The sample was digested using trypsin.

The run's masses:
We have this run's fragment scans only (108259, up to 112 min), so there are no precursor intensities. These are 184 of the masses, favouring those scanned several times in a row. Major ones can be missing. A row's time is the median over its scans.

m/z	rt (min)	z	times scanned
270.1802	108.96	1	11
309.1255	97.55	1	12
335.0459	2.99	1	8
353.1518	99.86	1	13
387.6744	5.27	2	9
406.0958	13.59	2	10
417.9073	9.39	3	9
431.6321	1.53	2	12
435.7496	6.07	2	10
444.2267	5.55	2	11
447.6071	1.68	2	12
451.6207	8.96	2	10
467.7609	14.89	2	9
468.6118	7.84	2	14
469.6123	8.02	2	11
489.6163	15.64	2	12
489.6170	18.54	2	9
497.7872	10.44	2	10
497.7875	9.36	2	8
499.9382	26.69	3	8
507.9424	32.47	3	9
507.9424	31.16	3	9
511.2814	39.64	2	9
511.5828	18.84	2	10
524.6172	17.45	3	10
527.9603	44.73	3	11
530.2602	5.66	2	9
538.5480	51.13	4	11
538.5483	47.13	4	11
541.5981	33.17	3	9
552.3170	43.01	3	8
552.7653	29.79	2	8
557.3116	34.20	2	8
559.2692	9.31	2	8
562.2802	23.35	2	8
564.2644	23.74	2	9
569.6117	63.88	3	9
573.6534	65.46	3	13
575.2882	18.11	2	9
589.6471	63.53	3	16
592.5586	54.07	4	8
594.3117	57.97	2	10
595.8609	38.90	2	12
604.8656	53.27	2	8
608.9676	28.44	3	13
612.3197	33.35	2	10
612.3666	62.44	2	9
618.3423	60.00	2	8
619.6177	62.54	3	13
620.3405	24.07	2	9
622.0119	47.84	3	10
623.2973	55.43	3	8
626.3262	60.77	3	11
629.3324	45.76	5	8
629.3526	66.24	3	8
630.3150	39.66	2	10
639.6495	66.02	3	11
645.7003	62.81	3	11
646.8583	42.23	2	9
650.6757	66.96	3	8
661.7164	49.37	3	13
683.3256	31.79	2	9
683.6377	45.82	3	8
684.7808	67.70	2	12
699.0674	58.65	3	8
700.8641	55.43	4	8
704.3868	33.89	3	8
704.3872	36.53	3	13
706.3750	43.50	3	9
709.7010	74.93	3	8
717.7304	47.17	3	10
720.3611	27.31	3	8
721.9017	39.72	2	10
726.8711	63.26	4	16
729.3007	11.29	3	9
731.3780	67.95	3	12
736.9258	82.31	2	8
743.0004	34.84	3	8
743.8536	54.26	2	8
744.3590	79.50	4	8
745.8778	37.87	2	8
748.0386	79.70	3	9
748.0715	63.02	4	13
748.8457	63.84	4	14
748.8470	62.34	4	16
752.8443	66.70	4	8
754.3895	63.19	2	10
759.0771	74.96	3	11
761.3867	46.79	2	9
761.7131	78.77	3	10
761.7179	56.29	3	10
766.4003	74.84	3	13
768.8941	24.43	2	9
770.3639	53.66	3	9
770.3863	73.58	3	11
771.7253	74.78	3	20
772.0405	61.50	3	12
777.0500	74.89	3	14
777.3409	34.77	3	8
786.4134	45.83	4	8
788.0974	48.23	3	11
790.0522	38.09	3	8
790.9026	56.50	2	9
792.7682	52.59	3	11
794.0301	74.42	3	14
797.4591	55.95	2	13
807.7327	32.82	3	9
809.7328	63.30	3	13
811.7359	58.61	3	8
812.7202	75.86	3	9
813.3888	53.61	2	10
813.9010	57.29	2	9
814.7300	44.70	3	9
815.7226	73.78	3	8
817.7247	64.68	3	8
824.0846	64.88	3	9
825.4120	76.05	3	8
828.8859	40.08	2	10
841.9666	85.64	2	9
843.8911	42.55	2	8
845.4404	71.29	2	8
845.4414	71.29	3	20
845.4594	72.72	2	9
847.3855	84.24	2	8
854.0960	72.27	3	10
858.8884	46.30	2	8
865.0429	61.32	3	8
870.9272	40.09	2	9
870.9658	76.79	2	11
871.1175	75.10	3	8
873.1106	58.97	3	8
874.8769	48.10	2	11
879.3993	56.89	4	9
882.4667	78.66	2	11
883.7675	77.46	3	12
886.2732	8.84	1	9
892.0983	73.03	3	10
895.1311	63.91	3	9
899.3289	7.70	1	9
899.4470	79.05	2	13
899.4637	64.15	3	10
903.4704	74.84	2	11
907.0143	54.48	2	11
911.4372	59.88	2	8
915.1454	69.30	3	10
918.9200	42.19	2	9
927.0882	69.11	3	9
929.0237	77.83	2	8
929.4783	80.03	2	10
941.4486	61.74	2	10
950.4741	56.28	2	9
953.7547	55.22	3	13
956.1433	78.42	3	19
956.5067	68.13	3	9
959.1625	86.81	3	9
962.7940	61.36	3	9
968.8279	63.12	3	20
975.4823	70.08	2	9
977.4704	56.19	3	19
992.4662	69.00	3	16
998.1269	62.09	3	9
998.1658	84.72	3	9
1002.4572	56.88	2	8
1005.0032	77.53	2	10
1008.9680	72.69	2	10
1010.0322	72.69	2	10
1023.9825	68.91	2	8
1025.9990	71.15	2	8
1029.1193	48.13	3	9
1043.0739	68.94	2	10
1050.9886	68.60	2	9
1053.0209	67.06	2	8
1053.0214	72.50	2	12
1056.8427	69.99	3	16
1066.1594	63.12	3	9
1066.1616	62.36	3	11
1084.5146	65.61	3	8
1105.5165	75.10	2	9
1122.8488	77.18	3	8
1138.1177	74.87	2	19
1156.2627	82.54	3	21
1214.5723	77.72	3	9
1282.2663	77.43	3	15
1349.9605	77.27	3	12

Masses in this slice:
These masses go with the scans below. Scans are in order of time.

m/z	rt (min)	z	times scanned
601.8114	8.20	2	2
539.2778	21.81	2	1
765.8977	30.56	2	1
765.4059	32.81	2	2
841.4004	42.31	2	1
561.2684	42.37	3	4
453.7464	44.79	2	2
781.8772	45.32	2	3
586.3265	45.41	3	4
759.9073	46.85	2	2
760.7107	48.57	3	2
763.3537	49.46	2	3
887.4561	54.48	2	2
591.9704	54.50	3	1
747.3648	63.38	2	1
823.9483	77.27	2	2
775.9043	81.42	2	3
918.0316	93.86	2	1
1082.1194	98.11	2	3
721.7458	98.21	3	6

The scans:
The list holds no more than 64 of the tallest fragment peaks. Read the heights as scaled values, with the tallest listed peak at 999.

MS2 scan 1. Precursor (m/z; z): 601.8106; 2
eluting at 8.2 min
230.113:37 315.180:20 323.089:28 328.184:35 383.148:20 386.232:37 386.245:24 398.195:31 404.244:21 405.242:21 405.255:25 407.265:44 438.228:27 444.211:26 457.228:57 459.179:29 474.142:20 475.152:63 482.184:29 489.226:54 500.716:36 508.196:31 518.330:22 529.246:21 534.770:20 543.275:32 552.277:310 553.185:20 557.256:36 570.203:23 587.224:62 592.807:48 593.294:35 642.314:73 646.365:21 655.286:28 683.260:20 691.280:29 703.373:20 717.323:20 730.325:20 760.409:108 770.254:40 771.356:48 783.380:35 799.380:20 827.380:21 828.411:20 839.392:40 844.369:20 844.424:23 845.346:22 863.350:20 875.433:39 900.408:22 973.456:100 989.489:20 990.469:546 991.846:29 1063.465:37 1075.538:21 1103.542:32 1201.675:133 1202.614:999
Fragment annotation: 315.180 (y5-NH3++); 328.184 (b3); 386.245 (y3-H2O); 404.244 (y3); 438.228 (y7++); 474.142 (int. DDNE); 543.275 (y9-H2O++); 552.277 (y9++); 557.256 (b5); 592.807 (p-H2O++); 593.294 (p-NH3++); 646.365 (y5); 760.409 (y6); 799.380 (b7); 875.433 (y7); 973.456 (y8-NH3); 990.469 (y8); 1103.542 (y9); 1202.614 (p)
Best match: VIDDNELKEK (confidence 99%)

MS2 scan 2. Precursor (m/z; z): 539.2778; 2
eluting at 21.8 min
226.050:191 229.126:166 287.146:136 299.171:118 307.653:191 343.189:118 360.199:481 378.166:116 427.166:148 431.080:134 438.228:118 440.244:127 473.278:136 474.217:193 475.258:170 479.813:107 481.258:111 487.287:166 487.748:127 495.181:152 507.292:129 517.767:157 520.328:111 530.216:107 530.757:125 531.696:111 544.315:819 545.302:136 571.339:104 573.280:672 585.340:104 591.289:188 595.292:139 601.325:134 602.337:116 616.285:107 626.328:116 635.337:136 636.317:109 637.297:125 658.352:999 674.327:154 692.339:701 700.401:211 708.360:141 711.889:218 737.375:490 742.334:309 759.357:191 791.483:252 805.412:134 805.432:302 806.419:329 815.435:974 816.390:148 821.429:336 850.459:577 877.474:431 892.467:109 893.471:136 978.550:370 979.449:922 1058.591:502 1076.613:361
Fragment annotation: -
Best match: no confident match

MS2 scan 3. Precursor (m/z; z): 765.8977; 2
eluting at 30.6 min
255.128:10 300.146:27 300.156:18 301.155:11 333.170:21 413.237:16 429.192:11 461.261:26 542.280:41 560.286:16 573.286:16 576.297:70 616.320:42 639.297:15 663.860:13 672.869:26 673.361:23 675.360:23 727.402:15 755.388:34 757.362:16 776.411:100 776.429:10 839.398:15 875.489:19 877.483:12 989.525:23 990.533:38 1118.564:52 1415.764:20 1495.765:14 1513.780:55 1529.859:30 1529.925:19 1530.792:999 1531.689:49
Fragment annotation: 300.156 (b3); 301.155 (y3-H2O); 413.237 (b4); 542.280 (b5); 616.320 (y11++); 639.297 (b6-NH3); 663.860 (y12-H2O++); 672.869 (y12++); 675.360 (y6); 755.388 (b7); 776.411 (y7); 839.398 (b8-NH3); 875.489 (y8); 989.525 (y9); 1118.564 (y10); 1415.764 (y13); 1530.792 (p)
Best match: N(+0.98)ALLENVTLDKDGK (confidence 98%)

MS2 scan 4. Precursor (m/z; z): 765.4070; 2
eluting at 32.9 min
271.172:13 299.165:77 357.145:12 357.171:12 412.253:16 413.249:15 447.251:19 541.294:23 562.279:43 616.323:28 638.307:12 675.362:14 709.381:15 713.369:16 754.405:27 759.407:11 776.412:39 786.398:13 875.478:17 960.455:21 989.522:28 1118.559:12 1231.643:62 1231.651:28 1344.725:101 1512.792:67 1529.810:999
Against scan 3, the neutral mass is about 0.98 Da lighter. Shared peaks include that scan's y6, y7, y8, y9, y10 and y11++. Moved by the same mass: that scan's b4 to 412.253, b5 to 541.294, b7 to 754.405.
Fragment annotation: 271.172 (a3); 357.171 (int. LEN); 412.253 (b4); 447.251 (y4); 541.294 (b5); 562.279 (y5); 616.323 (y11++); 638.307 (b6-NH3); 675.362 (y6); 754.405 (b7); 776.412 (y7); 875.478 (y8); 989.522 (y9); 1118.559 (y10); 1231.651 (y11); 1344.725 (y12); 1529.810 (p)
Best match: NALLENVTLDKDGK (confidence 99%)

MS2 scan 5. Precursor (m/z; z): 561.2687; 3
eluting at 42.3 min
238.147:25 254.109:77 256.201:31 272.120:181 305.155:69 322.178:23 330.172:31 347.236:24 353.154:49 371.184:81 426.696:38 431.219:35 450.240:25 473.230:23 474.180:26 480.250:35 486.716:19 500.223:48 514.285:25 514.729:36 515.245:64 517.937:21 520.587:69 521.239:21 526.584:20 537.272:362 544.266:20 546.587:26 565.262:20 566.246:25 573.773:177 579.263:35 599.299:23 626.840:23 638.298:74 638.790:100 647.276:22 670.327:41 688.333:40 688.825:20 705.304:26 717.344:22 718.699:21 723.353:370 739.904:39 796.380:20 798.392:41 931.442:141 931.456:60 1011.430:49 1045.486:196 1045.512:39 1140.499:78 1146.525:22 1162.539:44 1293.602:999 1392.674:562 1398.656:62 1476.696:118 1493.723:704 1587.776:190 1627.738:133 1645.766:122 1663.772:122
Fragment annotation: 272.120 (b3-H2O); 305.155 (y2-NH3); 353.154 (int. TNH); 371.184 (b4-H2O); 480.250 (y4); 500.223 (int. FTNH); 514.729 (y9-NH3++); 537.272 (y5); 565.262 (y10-NH3++); 573.773 (y10++); 638.298 (y11-H2O++); 638.790 (y11-NH3++); 688.333 (y12-NH3++); 723.353 (y6); 931.456 (y8); 1045.486 (y9); 1146.525 (y10); 1293.602 (y11); 1392.674 (y12); 1476.696 (y13-NH3); 1493.723 (y13)
Best match: STTVFTNHAWGSAFR (confidence 99%)

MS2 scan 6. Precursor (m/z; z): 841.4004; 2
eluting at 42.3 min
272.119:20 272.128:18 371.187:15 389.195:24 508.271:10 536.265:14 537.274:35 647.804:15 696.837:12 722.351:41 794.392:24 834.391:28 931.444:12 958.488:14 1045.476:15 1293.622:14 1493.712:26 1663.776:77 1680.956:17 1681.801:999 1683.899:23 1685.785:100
The same neutral mass as scan 5, in a different charge state and at about the same time. Shared peaks include scan 5's y5, y8, y9 and y13.
Fragment annotation: 272.119 (b3-H2O); 371.187 (b4-H2O); 389.195 (b4); 508.271 (a5); 536.265 (b5); 537.274 (y5); 696.837 (y12++); 794.392 (y7); 931.444 (y8); 1045.476 (y9); 1493.712 (y13); 1681.801 (p)
Best match: STTVFTNHAWGSAFR (confidence 90%)

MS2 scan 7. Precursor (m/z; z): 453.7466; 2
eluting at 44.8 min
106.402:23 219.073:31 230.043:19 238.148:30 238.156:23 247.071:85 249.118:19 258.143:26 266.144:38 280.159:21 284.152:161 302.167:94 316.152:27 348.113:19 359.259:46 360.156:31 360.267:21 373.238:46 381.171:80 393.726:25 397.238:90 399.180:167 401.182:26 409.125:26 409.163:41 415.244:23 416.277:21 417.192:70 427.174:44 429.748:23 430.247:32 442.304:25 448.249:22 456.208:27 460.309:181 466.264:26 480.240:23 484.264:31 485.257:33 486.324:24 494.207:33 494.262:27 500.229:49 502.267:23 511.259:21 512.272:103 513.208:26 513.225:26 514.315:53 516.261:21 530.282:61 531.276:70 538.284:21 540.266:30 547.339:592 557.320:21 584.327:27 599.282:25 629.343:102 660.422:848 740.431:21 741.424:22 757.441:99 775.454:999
Fragment annotation: 247.071 (b2); 302.167 (int. LST); 359.259 (y3); 360.156 (b3); 417.192 (int. DLST); 442.304 (y4-H2O); 460.309 (y4); 547.339 (y5); 660.422 (y6); 757.441 (y7-H2O); 775.454 (y7)
Best match: MDLSTLVK (confidence 98%)

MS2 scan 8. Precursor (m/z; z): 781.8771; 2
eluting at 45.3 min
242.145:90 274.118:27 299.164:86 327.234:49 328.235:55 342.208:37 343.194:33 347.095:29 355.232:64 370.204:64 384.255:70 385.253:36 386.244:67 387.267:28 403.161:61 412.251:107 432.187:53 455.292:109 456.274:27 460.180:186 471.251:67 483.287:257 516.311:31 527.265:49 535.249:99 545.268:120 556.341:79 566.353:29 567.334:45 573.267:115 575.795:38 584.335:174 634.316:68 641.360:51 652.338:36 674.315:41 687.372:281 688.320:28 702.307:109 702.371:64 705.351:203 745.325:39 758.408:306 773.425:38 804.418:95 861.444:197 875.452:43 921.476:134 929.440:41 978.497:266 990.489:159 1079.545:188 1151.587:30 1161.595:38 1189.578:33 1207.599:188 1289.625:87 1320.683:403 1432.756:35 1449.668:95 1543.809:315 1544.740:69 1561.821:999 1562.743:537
Fragment annotation: 274.118 (b2); 403.161 (b3); 432.187 (a4); 460.180 (b4); 535.249 (y4); 545.268 (a5); 573.267 (b5); 634.316 (y5); 674.315 (a6); 688.320 (y6-NH3); 702.307 (b6); 705.351 (y6); 804.418 (y7); 861.444 (y8); 929.440 (b9); 990.489 (y9); 1289.625 (y12); 1449.668 (y13); 1562.743 (p)
Best match: LC(+57.02)EGIEGVAVEMQK (confidence 99%)
Likely co-fragmented peptide: AGIIGATGYAGNEIVR [z=2] - 242.145 (b3); 355.232 (b4); 387.267 (y3); 412.251 (b5); 483.287 (b6); 516.311 (y4); 584.335 (b7); 641.360 (b8); 687.372 (y6); 758.408 (y7); 875.452 (b10); 921.476 (y8); 1207.599 (y12); 1320.683 (y13)

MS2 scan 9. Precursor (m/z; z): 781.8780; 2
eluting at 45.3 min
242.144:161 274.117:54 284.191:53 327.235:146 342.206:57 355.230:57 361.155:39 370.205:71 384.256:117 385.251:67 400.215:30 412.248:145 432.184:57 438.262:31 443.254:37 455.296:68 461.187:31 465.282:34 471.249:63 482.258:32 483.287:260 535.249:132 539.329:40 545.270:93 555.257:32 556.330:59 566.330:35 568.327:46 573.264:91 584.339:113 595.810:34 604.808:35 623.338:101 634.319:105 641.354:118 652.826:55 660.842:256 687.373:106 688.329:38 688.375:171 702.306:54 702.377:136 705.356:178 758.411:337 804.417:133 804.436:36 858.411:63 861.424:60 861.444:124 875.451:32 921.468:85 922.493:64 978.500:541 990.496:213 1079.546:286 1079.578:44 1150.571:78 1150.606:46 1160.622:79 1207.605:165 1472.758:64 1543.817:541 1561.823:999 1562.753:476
The same precursor as scan 8 and at about the same time. Recurring here: that scan's b5, b6, y4, y5, y6, y7, y8 and y9.
Fragment annotation: 274.117 (b2); 535.249 (y4); 545.270 (a5); 555.257 (b5-H2O); 573.264 (b5); 634.319 (y5); 688.329 (y6-NH3); 702.306 (b6); 705.356 (y6); 804.436 (y7); 858.411 (b8); 861.444 (y8); 990.496 (y9); 1562.753 (p)
Best match: LC(+57.02)EGIEGVAVEMQK (confidence 90%)
Likely co-fragmented peptide: AGIIGATGYAGNEIVR [z=2] - 355.230 (b4); 483.287 (b6); 584.339 (b7); 641.354 (b8); 687.373 (y6); 758.411 (y7); 804.417 (b9); 875.451 (b10); 921.468 (y8); 978.500 (y9); 1079.546 (y10); 1150.571 (y11); 1207.605 (y12)

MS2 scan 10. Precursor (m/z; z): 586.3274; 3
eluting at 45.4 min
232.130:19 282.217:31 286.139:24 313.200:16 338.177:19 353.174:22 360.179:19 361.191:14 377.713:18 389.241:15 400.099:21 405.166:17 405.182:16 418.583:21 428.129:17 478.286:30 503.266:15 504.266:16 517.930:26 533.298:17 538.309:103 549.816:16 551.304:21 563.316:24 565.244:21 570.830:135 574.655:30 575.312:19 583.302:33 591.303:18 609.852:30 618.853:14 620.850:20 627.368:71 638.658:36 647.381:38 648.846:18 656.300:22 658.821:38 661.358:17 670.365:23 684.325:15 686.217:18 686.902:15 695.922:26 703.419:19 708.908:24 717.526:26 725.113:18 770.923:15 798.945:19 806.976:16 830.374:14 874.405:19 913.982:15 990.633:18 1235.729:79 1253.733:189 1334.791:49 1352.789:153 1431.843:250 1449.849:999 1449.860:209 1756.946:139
Fragment annotation: 286.139 (int. IDG); 405.182 (b4); 503.266 (y4); 538.309 (y14+++); 570.830 (y10++); 618.853 (b12-H2O++); 627.368 (y11++); 806.976 (y14++); 1235.729 (y11-H2O); 1253.733 (y11); 1334.791 (y12-H2O); 1352.789 (y12); 1431.843 (y13-H2O); 1449.860 (y13)
Best match: GSYPVIGIRPTIDGRR (confidence 85%); something unlisted (confidence 15%)

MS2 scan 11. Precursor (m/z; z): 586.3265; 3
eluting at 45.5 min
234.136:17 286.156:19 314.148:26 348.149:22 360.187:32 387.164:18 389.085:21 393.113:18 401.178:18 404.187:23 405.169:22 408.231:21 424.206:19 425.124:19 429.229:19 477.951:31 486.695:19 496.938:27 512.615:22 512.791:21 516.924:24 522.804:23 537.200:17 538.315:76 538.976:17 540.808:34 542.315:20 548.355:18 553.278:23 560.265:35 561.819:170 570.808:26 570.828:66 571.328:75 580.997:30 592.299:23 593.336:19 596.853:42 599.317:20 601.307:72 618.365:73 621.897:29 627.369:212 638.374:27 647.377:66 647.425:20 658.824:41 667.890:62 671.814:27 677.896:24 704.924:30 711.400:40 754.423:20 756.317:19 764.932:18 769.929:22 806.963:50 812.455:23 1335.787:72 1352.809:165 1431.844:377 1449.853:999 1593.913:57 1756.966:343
The same precursor as scan 10 and at about the same time. Recurring here: that scan's y10++, y11++, y12, y13 and y14++.
Fragment annotation: 360.187 (int. YPV); 387.164 (b4-H2O); 405.169 (b4); 542.315 (y9++); 561.819 (y10-H2O++); 570.828 (y10++); 571.328 (b11++); 599.317 (b6-H2O); 618.365 (y11-H2O++); 627.369 (y11++); 667.890 (y12-H2O++); 806.963 (y14++); 1335.787 (y12-NH3); 1352.809 (y12); 1431.844 (y13-H2O); 1449.853 (y13); 1756.966 (p)
Best match: GSYPVIGIRPTIDGRR (confidence 90%)

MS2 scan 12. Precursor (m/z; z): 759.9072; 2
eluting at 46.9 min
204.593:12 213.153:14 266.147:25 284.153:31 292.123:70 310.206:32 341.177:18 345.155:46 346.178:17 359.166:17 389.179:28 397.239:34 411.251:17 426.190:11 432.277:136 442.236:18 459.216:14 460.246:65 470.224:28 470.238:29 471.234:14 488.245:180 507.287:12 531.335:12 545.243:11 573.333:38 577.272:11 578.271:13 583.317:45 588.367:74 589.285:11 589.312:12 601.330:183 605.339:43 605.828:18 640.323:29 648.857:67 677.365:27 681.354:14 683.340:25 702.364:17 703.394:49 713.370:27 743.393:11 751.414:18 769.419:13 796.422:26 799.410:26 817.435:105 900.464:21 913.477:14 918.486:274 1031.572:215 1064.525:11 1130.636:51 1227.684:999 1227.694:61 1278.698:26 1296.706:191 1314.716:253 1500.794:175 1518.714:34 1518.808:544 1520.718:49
Fragment annotation: -
Best match: no confident match

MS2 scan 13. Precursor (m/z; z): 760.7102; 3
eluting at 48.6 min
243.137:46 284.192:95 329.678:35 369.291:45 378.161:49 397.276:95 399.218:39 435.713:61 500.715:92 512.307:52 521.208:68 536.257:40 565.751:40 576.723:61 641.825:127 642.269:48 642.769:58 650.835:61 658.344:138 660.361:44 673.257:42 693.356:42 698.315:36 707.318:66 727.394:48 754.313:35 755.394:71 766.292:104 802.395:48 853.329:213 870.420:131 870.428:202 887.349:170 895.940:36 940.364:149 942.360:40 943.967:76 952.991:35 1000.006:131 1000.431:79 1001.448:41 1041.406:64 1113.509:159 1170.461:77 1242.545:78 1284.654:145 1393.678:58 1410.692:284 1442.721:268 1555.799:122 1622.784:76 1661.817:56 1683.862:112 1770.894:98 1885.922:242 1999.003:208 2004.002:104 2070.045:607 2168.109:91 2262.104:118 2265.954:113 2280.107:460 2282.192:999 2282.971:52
Fragment annotation: 329.678 (y6++); 378.161 (b3); 435.713 (y8++); 641.825 (b11++); 658.344 (y6); 870.428 (y8); 1393.678 (b12-NH3); 1410.692 (b12); 1622.784 (b14); 1661.817 (y15); 1885.922 (y17-NH3); 2004.002 (y18); 2280.107 (p)
Best match: FETLQLHVGQEQPDPVTDAR (confidence 90%)
Likely co-fragmented peptide: LVAIDSQLGTPAEGKPFGEGPAK [z=3] - 397.276 (b4); 512.307 (b5); 727.394 (b7); 1284.654 (y13); 1442.721 (y15); 1555.799 (y16); 1683.862 (y17); 1770.894 (y18); 1999.003 (y20); 2070.045 (y21)

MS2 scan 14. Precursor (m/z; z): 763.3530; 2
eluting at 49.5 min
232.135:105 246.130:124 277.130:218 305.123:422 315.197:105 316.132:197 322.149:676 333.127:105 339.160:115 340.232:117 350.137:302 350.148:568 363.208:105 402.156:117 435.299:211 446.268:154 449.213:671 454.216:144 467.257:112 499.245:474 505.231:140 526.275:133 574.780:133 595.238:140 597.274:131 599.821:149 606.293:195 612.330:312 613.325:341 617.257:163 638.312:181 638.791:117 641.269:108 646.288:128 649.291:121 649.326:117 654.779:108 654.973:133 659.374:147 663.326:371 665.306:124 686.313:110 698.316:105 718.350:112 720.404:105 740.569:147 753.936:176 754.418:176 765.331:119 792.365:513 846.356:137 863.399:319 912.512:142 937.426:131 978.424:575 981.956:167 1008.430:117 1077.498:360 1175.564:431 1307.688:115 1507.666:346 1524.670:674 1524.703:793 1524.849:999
Fragment annotation: 232.135 (y2); 322.149 (a2); 350.148 (b2); 446.268 (y4); 449.213 (b3); 606.293 (y5); 646.288 (y6-NH3); 663.326 (b5); 792.365 (y7); 846.356 (y8-NH3); 863.399 (b7); 978.424 (y9); 1077.498 (y10)
Best match: WYVVDAEGC(+57.02)TLGR (confidence 99%)

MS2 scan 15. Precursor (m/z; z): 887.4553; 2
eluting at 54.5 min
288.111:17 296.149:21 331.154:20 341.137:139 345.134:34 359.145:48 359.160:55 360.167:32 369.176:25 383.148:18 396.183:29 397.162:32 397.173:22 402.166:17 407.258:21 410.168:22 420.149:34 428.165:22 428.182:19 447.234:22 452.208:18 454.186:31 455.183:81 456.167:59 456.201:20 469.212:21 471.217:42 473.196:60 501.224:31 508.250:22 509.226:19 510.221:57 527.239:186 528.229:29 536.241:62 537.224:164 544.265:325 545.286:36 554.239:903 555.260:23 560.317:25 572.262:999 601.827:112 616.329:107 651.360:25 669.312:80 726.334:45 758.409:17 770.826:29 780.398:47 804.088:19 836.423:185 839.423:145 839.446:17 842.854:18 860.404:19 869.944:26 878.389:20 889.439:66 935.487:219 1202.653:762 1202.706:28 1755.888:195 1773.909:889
Fragment annotation: 341.137 (b4-H2O); 359.160 (b4); 455.183 (b5-H2O); 456.167 (b5-NH3); 473.196 (b5); 544.265 (a6); 572.262 (b6); 601.827 (y12++); 616.329 (y6); 651.360 (y13++); 669.312 (b7); 726.334 (b8); 836.423 (y8); 839.423 (b9); 935.487 (y9); 1202.653 (y12); 1773.909 (p)
Best match: AGTENVPGIVGYGLAAER (confidence 90%)

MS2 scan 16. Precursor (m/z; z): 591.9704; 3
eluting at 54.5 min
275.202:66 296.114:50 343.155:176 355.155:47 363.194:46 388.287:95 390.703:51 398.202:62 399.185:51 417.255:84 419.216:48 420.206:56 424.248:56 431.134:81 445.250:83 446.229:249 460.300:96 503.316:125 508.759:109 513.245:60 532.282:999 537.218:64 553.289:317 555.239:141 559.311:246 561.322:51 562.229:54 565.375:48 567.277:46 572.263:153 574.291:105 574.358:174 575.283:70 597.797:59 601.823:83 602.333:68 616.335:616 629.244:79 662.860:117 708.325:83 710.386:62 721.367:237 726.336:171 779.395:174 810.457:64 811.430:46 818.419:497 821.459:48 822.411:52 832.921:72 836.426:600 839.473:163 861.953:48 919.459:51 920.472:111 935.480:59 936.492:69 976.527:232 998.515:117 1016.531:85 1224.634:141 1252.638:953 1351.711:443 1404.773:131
Same neutral mass as scan 15, at another charge and at about the same time. The peaks in common include scan 15's b6, b8, y6, y8, y9 and y12++.
Fragment annotation: 343.155 (int. ENV); 424.248 (int. PGIVG); 446.229 (y4); 553.289 (y11++); 555.239 (b6-NH3); 559.311 (y5); 572.263 (b6); 601.823 (y12++); 616.335 (y6); 708.325 (b8-H2O); 726.336 (b8); 779.395 (y7); 818.419 (y8-H2O); 836.426 (y8); 920.472 (b10-H2O); 935.480 (y9)
Best match: AGTENVPGIVGYGLAAER (confidence 90%)

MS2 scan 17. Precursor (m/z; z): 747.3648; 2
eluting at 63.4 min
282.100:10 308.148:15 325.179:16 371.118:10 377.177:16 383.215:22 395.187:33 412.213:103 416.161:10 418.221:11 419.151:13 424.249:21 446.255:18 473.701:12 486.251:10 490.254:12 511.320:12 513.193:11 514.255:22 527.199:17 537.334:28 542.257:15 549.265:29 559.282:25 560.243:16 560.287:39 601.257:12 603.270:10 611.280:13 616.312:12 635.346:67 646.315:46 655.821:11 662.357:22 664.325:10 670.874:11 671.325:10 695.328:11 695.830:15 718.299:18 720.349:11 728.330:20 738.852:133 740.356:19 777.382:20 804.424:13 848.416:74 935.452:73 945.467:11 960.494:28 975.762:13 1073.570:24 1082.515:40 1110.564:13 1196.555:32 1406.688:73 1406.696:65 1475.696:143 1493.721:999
Fragment annotation: 395.187 (b4-NH3); 412.213 (b4); 542.257 (b5-NH3); 549.265 (y5); 559.282 (b5); 646.315 (b6); 662.357 (y6); 695.328 (y13-NH3++); 695.830 (y13-NH3++ M+1); 738.852 (p-NH3++); 777.382 (y7); 848.416 (y8); 935.452 (y9); 945.467 (b9); 1082.515 (y10); 1196.555 (y11); 1406.696 (y13); 1493.721 (p)
Best match: SPLNFSADLMEAAK (confidence 99%)

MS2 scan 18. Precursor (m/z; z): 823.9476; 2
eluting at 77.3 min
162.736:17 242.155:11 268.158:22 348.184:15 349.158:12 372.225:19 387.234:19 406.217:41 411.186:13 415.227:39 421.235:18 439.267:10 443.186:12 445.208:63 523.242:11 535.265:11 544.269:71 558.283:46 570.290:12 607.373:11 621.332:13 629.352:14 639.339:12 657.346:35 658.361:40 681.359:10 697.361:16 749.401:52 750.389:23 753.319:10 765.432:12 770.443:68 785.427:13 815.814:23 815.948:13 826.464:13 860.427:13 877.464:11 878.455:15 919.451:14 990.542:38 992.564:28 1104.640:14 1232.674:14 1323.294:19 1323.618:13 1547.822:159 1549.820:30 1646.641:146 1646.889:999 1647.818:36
Fragment annotation: 415.227 (b4); 445.208 (int. PAFE); 535.265 (y5); 544.269 (b5); 639.339 (b6-H2O); 681.359 (y12-H2O++); 749.401 (y7); 770.443 (b7); 860.427 (y8-NH3); 877.464 (y8); 990.542 (y9); 1232.674 (y11); 1547.822 (y14); 1646.889 (p)
Best match: VPAFELIQTIETSAK (confidence 99%)

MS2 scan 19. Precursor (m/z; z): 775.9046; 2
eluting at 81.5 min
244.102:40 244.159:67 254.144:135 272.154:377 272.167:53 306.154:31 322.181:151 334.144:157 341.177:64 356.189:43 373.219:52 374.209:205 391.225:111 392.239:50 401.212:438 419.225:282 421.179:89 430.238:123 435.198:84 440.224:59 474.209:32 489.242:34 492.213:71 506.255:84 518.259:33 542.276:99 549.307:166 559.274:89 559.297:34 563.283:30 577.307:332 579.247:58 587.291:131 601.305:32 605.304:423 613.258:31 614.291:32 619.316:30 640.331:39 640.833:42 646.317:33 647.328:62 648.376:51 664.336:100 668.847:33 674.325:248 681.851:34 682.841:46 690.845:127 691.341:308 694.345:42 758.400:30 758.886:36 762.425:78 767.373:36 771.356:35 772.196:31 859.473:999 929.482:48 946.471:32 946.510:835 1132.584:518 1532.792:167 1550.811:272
Fragment annotation: 254.144 (b3-H2O); 272.154 (b3); 322.181 (y2); 401.212 (b4-H2O); 419.225 (b4); 430.238 (y7++); 435.198 (int. TFW); 549.307 (y4); 577.307 (a5); 587.291 (b5-H2O); 605.304 (b5); 640.331 (y10++); 640.833 (y10++ M+1); 648.376 (y5); 674.325 (b6-H2O); 681.851 (y11-H2O++); 690.845 (y11++); 762.425 (y6); 859.473 (y7); 929.482 (y8-NH3); 946.510 (y8); 1132.584 (y9)
Best match: GLTFWSPNVNIFR (confidence 99%)

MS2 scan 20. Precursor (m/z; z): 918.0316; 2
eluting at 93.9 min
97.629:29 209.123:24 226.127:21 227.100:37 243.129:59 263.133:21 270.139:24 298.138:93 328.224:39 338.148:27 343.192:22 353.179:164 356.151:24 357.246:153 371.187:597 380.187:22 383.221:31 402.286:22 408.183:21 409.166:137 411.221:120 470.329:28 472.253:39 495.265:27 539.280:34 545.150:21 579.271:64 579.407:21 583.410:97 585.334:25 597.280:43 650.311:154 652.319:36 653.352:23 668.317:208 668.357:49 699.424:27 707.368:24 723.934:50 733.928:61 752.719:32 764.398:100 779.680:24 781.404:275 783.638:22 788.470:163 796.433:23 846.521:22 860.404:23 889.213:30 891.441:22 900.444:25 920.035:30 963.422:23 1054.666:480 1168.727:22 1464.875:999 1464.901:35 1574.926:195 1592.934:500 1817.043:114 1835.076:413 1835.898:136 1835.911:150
Fragment annotation: 227.100 (int. PE); 243.129 (b2); 298.138 (int. PEA); 343.192 (a3); 353.179 (b3-H2O); 357.246 (y3); 371.187 (b3); 411.221 (int. PEAL); 470.329 (y4); 472.253 (int. PINF); 579.271 (b5-H2O); 583.410 (y5); 585.334 (int. PINFL); 597.280 (b5); 650.311 (b6-H2O); 668.317 (b6); 723.934 (y13-H2O++); 781.404 (b7); 1054.666 (y9); 1464.875 (y13); 1574.926 (y14-H2O); 1592.934 (y14)
Best match: EIQPEALPINFLLPIK (confidence 99%)

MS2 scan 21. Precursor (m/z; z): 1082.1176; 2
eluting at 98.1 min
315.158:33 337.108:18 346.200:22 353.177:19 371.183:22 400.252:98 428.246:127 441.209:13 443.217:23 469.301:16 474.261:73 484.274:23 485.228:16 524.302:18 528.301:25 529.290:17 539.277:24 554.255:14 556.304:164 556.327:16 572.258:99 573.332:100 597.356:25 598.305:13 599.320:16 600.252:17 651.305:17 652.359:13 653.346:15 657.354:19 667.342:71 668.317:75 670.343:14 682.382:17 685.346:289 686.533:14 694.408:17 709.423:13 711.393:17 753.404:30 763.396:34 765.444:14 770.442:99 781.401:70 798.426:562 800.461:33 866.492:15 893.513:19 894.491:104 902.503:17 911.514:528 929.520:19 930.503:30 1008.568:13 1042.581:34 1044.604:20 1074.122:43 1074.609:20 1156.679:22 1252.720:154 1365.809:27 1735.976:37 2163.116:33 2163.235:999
Fragment annotation: 315.158 (b3); 346.200 (y4); 400.252 (a4); 428.246 (b4); 474.261 (y5); 484.274 (int. IQEI); 539.277 (b5-NH3); 556.304 (b5); 573.332 (y6); 657.354 (a6); 667.342 (b6-H2O); 668.317 (b6-NH3); 685.346 (b6); 781.401 (b7-NH3); 798.426 (b7); 800.461 (y8); 893.513 (b8-H2O); 894.491 (b8-NH3); 911.514 (b8); 1008.568 (b9); 1042.581 (y10); 1252.720 (y12); 1365.809 (y13); 1735.976 (y16); 2163.235 (p)
Best match: ISNIQEILPLLEQVVQAGAK (confidence 99%)

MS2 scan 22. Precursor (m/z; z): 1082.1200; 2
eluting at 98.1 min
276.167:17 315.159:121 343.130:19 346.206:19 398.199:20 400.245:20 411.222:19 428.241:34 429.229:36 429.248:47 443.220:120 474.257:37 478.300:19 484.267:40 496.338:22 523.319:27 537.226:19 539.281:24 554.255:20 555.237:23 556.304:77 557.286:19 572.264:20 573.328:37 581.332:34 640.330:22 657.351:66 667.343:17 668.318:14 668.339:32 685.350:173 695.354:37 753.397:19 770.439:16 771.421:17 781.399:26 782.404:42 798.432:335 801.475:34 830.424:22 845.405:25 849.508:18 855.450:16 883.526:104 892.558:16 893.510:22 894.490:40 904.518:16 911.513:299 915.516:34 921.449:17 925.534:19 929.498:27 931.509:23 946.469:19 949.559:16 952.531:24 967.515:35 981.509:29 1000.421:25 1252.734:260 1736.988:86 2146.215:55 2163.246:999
Same precursor as scan 21 and at about the same time. Shared peaks include scan 21's b5, b6, b7, b8, y4, y5, y6 and y12.
Fragment annotation: 315.159 (b3); 346.206 (y4); 411.222 (b4-NH3); 428.241 (b4); 443.220 (int. SNIQ); 474.257 (y5); 539.281 (b5-NH3); 556.304 (b5); 573.328 (y6); 657.351 (a6); 667.343 (b6-H2O); 668.318 (b6-NH3); 685.350 (b6); 770.439 (a7); 781.399 (b7-NH3); 798.432 (b7); 893.510 (b8-H2O); 894.490 (b8-NH3); 911.513 (b8); 929.498 (y9); 1252.734 (y12)
Best match: ISNIQEILPLLEQVVQAGAK (confidence 90%)

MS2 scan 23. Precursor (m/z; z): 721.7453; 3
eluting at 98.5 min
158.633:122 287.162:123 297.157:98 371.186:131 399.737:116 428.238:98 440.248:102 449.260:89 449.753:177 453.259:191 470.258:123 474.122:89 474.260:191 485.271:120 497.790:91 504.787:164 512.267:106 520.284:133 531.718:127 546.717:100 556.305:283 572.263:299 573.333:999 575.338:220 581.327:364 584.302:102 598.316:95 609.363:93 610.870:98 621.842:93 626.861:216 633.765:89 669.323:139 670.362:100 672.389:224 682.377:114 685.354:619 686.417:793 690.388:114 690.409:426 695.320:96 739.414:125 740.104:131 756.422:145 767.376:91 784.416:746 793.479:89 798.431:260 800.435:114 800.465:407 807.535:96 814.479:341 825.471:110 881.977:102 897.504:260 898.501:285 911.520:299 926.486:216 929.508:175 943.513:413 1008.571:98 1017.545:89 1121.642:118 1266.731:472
The same neutral mass as scan 21, at another charge and at about the same time. Recurring here: that scan's b5, b6, b7, b8, b9, y5, y6 and y8.
Fragment annotation: 297.157 (b3-H2O); 470.258 (int. LEQV); 474.260 (y5); 556.305 (b5); 573.333 (y6); 581.327 (int. PLLEQ); 626.861 (y12++); 672.389 (y7); 685.354 (b6); 798.431 (b7); 800.465 (y8); 911.520 (b8); 929.508 (y9); 1008.571 (b9); 1121.642 (b10)
Best match: ISNIQEILPLLEQVVQAGAK (confidence 99%)

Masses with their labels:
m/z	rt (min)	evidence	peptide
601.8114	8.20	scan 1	VIDDNELKEK
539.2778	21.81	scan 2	unknown
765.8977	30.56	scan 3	N(+0.98)ALLENVTLDKDGK
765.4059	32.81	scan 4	NALLENVTLDKDGK
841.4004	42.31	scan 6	STTVFTNHAWGSAFR
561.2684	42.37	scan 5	STTVFTNHAWGSAFR
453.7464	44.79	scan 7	MDLSTLVK
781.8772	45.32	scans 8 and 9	LC(+57.02)EGIEGVAVEMQK
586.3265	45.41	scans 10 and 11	GSYPVIGIRPTIDGRR
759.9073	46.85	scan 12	unknown
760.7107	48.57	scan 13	FETLQLHVGQEQPDPVTDAR
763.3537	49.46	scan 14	WYVVDAEGC(+57.02)TLGR
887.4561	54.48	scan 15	AGTENVPGIVGYGLAAER
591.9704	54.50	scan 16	AGTENVPGIVGYGLAAER
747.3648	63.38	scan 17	SPLNFSADLMEAAK
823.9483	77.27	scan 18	VPAFELIQTIETSAK
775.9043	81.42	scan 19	GLTFWSPNVNIFR
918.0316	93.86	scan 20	EIQPEALPINFLLPIK
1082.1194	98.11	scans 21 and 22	ISNIQEILPLLEQVVQAGAK
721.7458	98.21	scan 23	ISNIQEILPLLEQVVQAGAK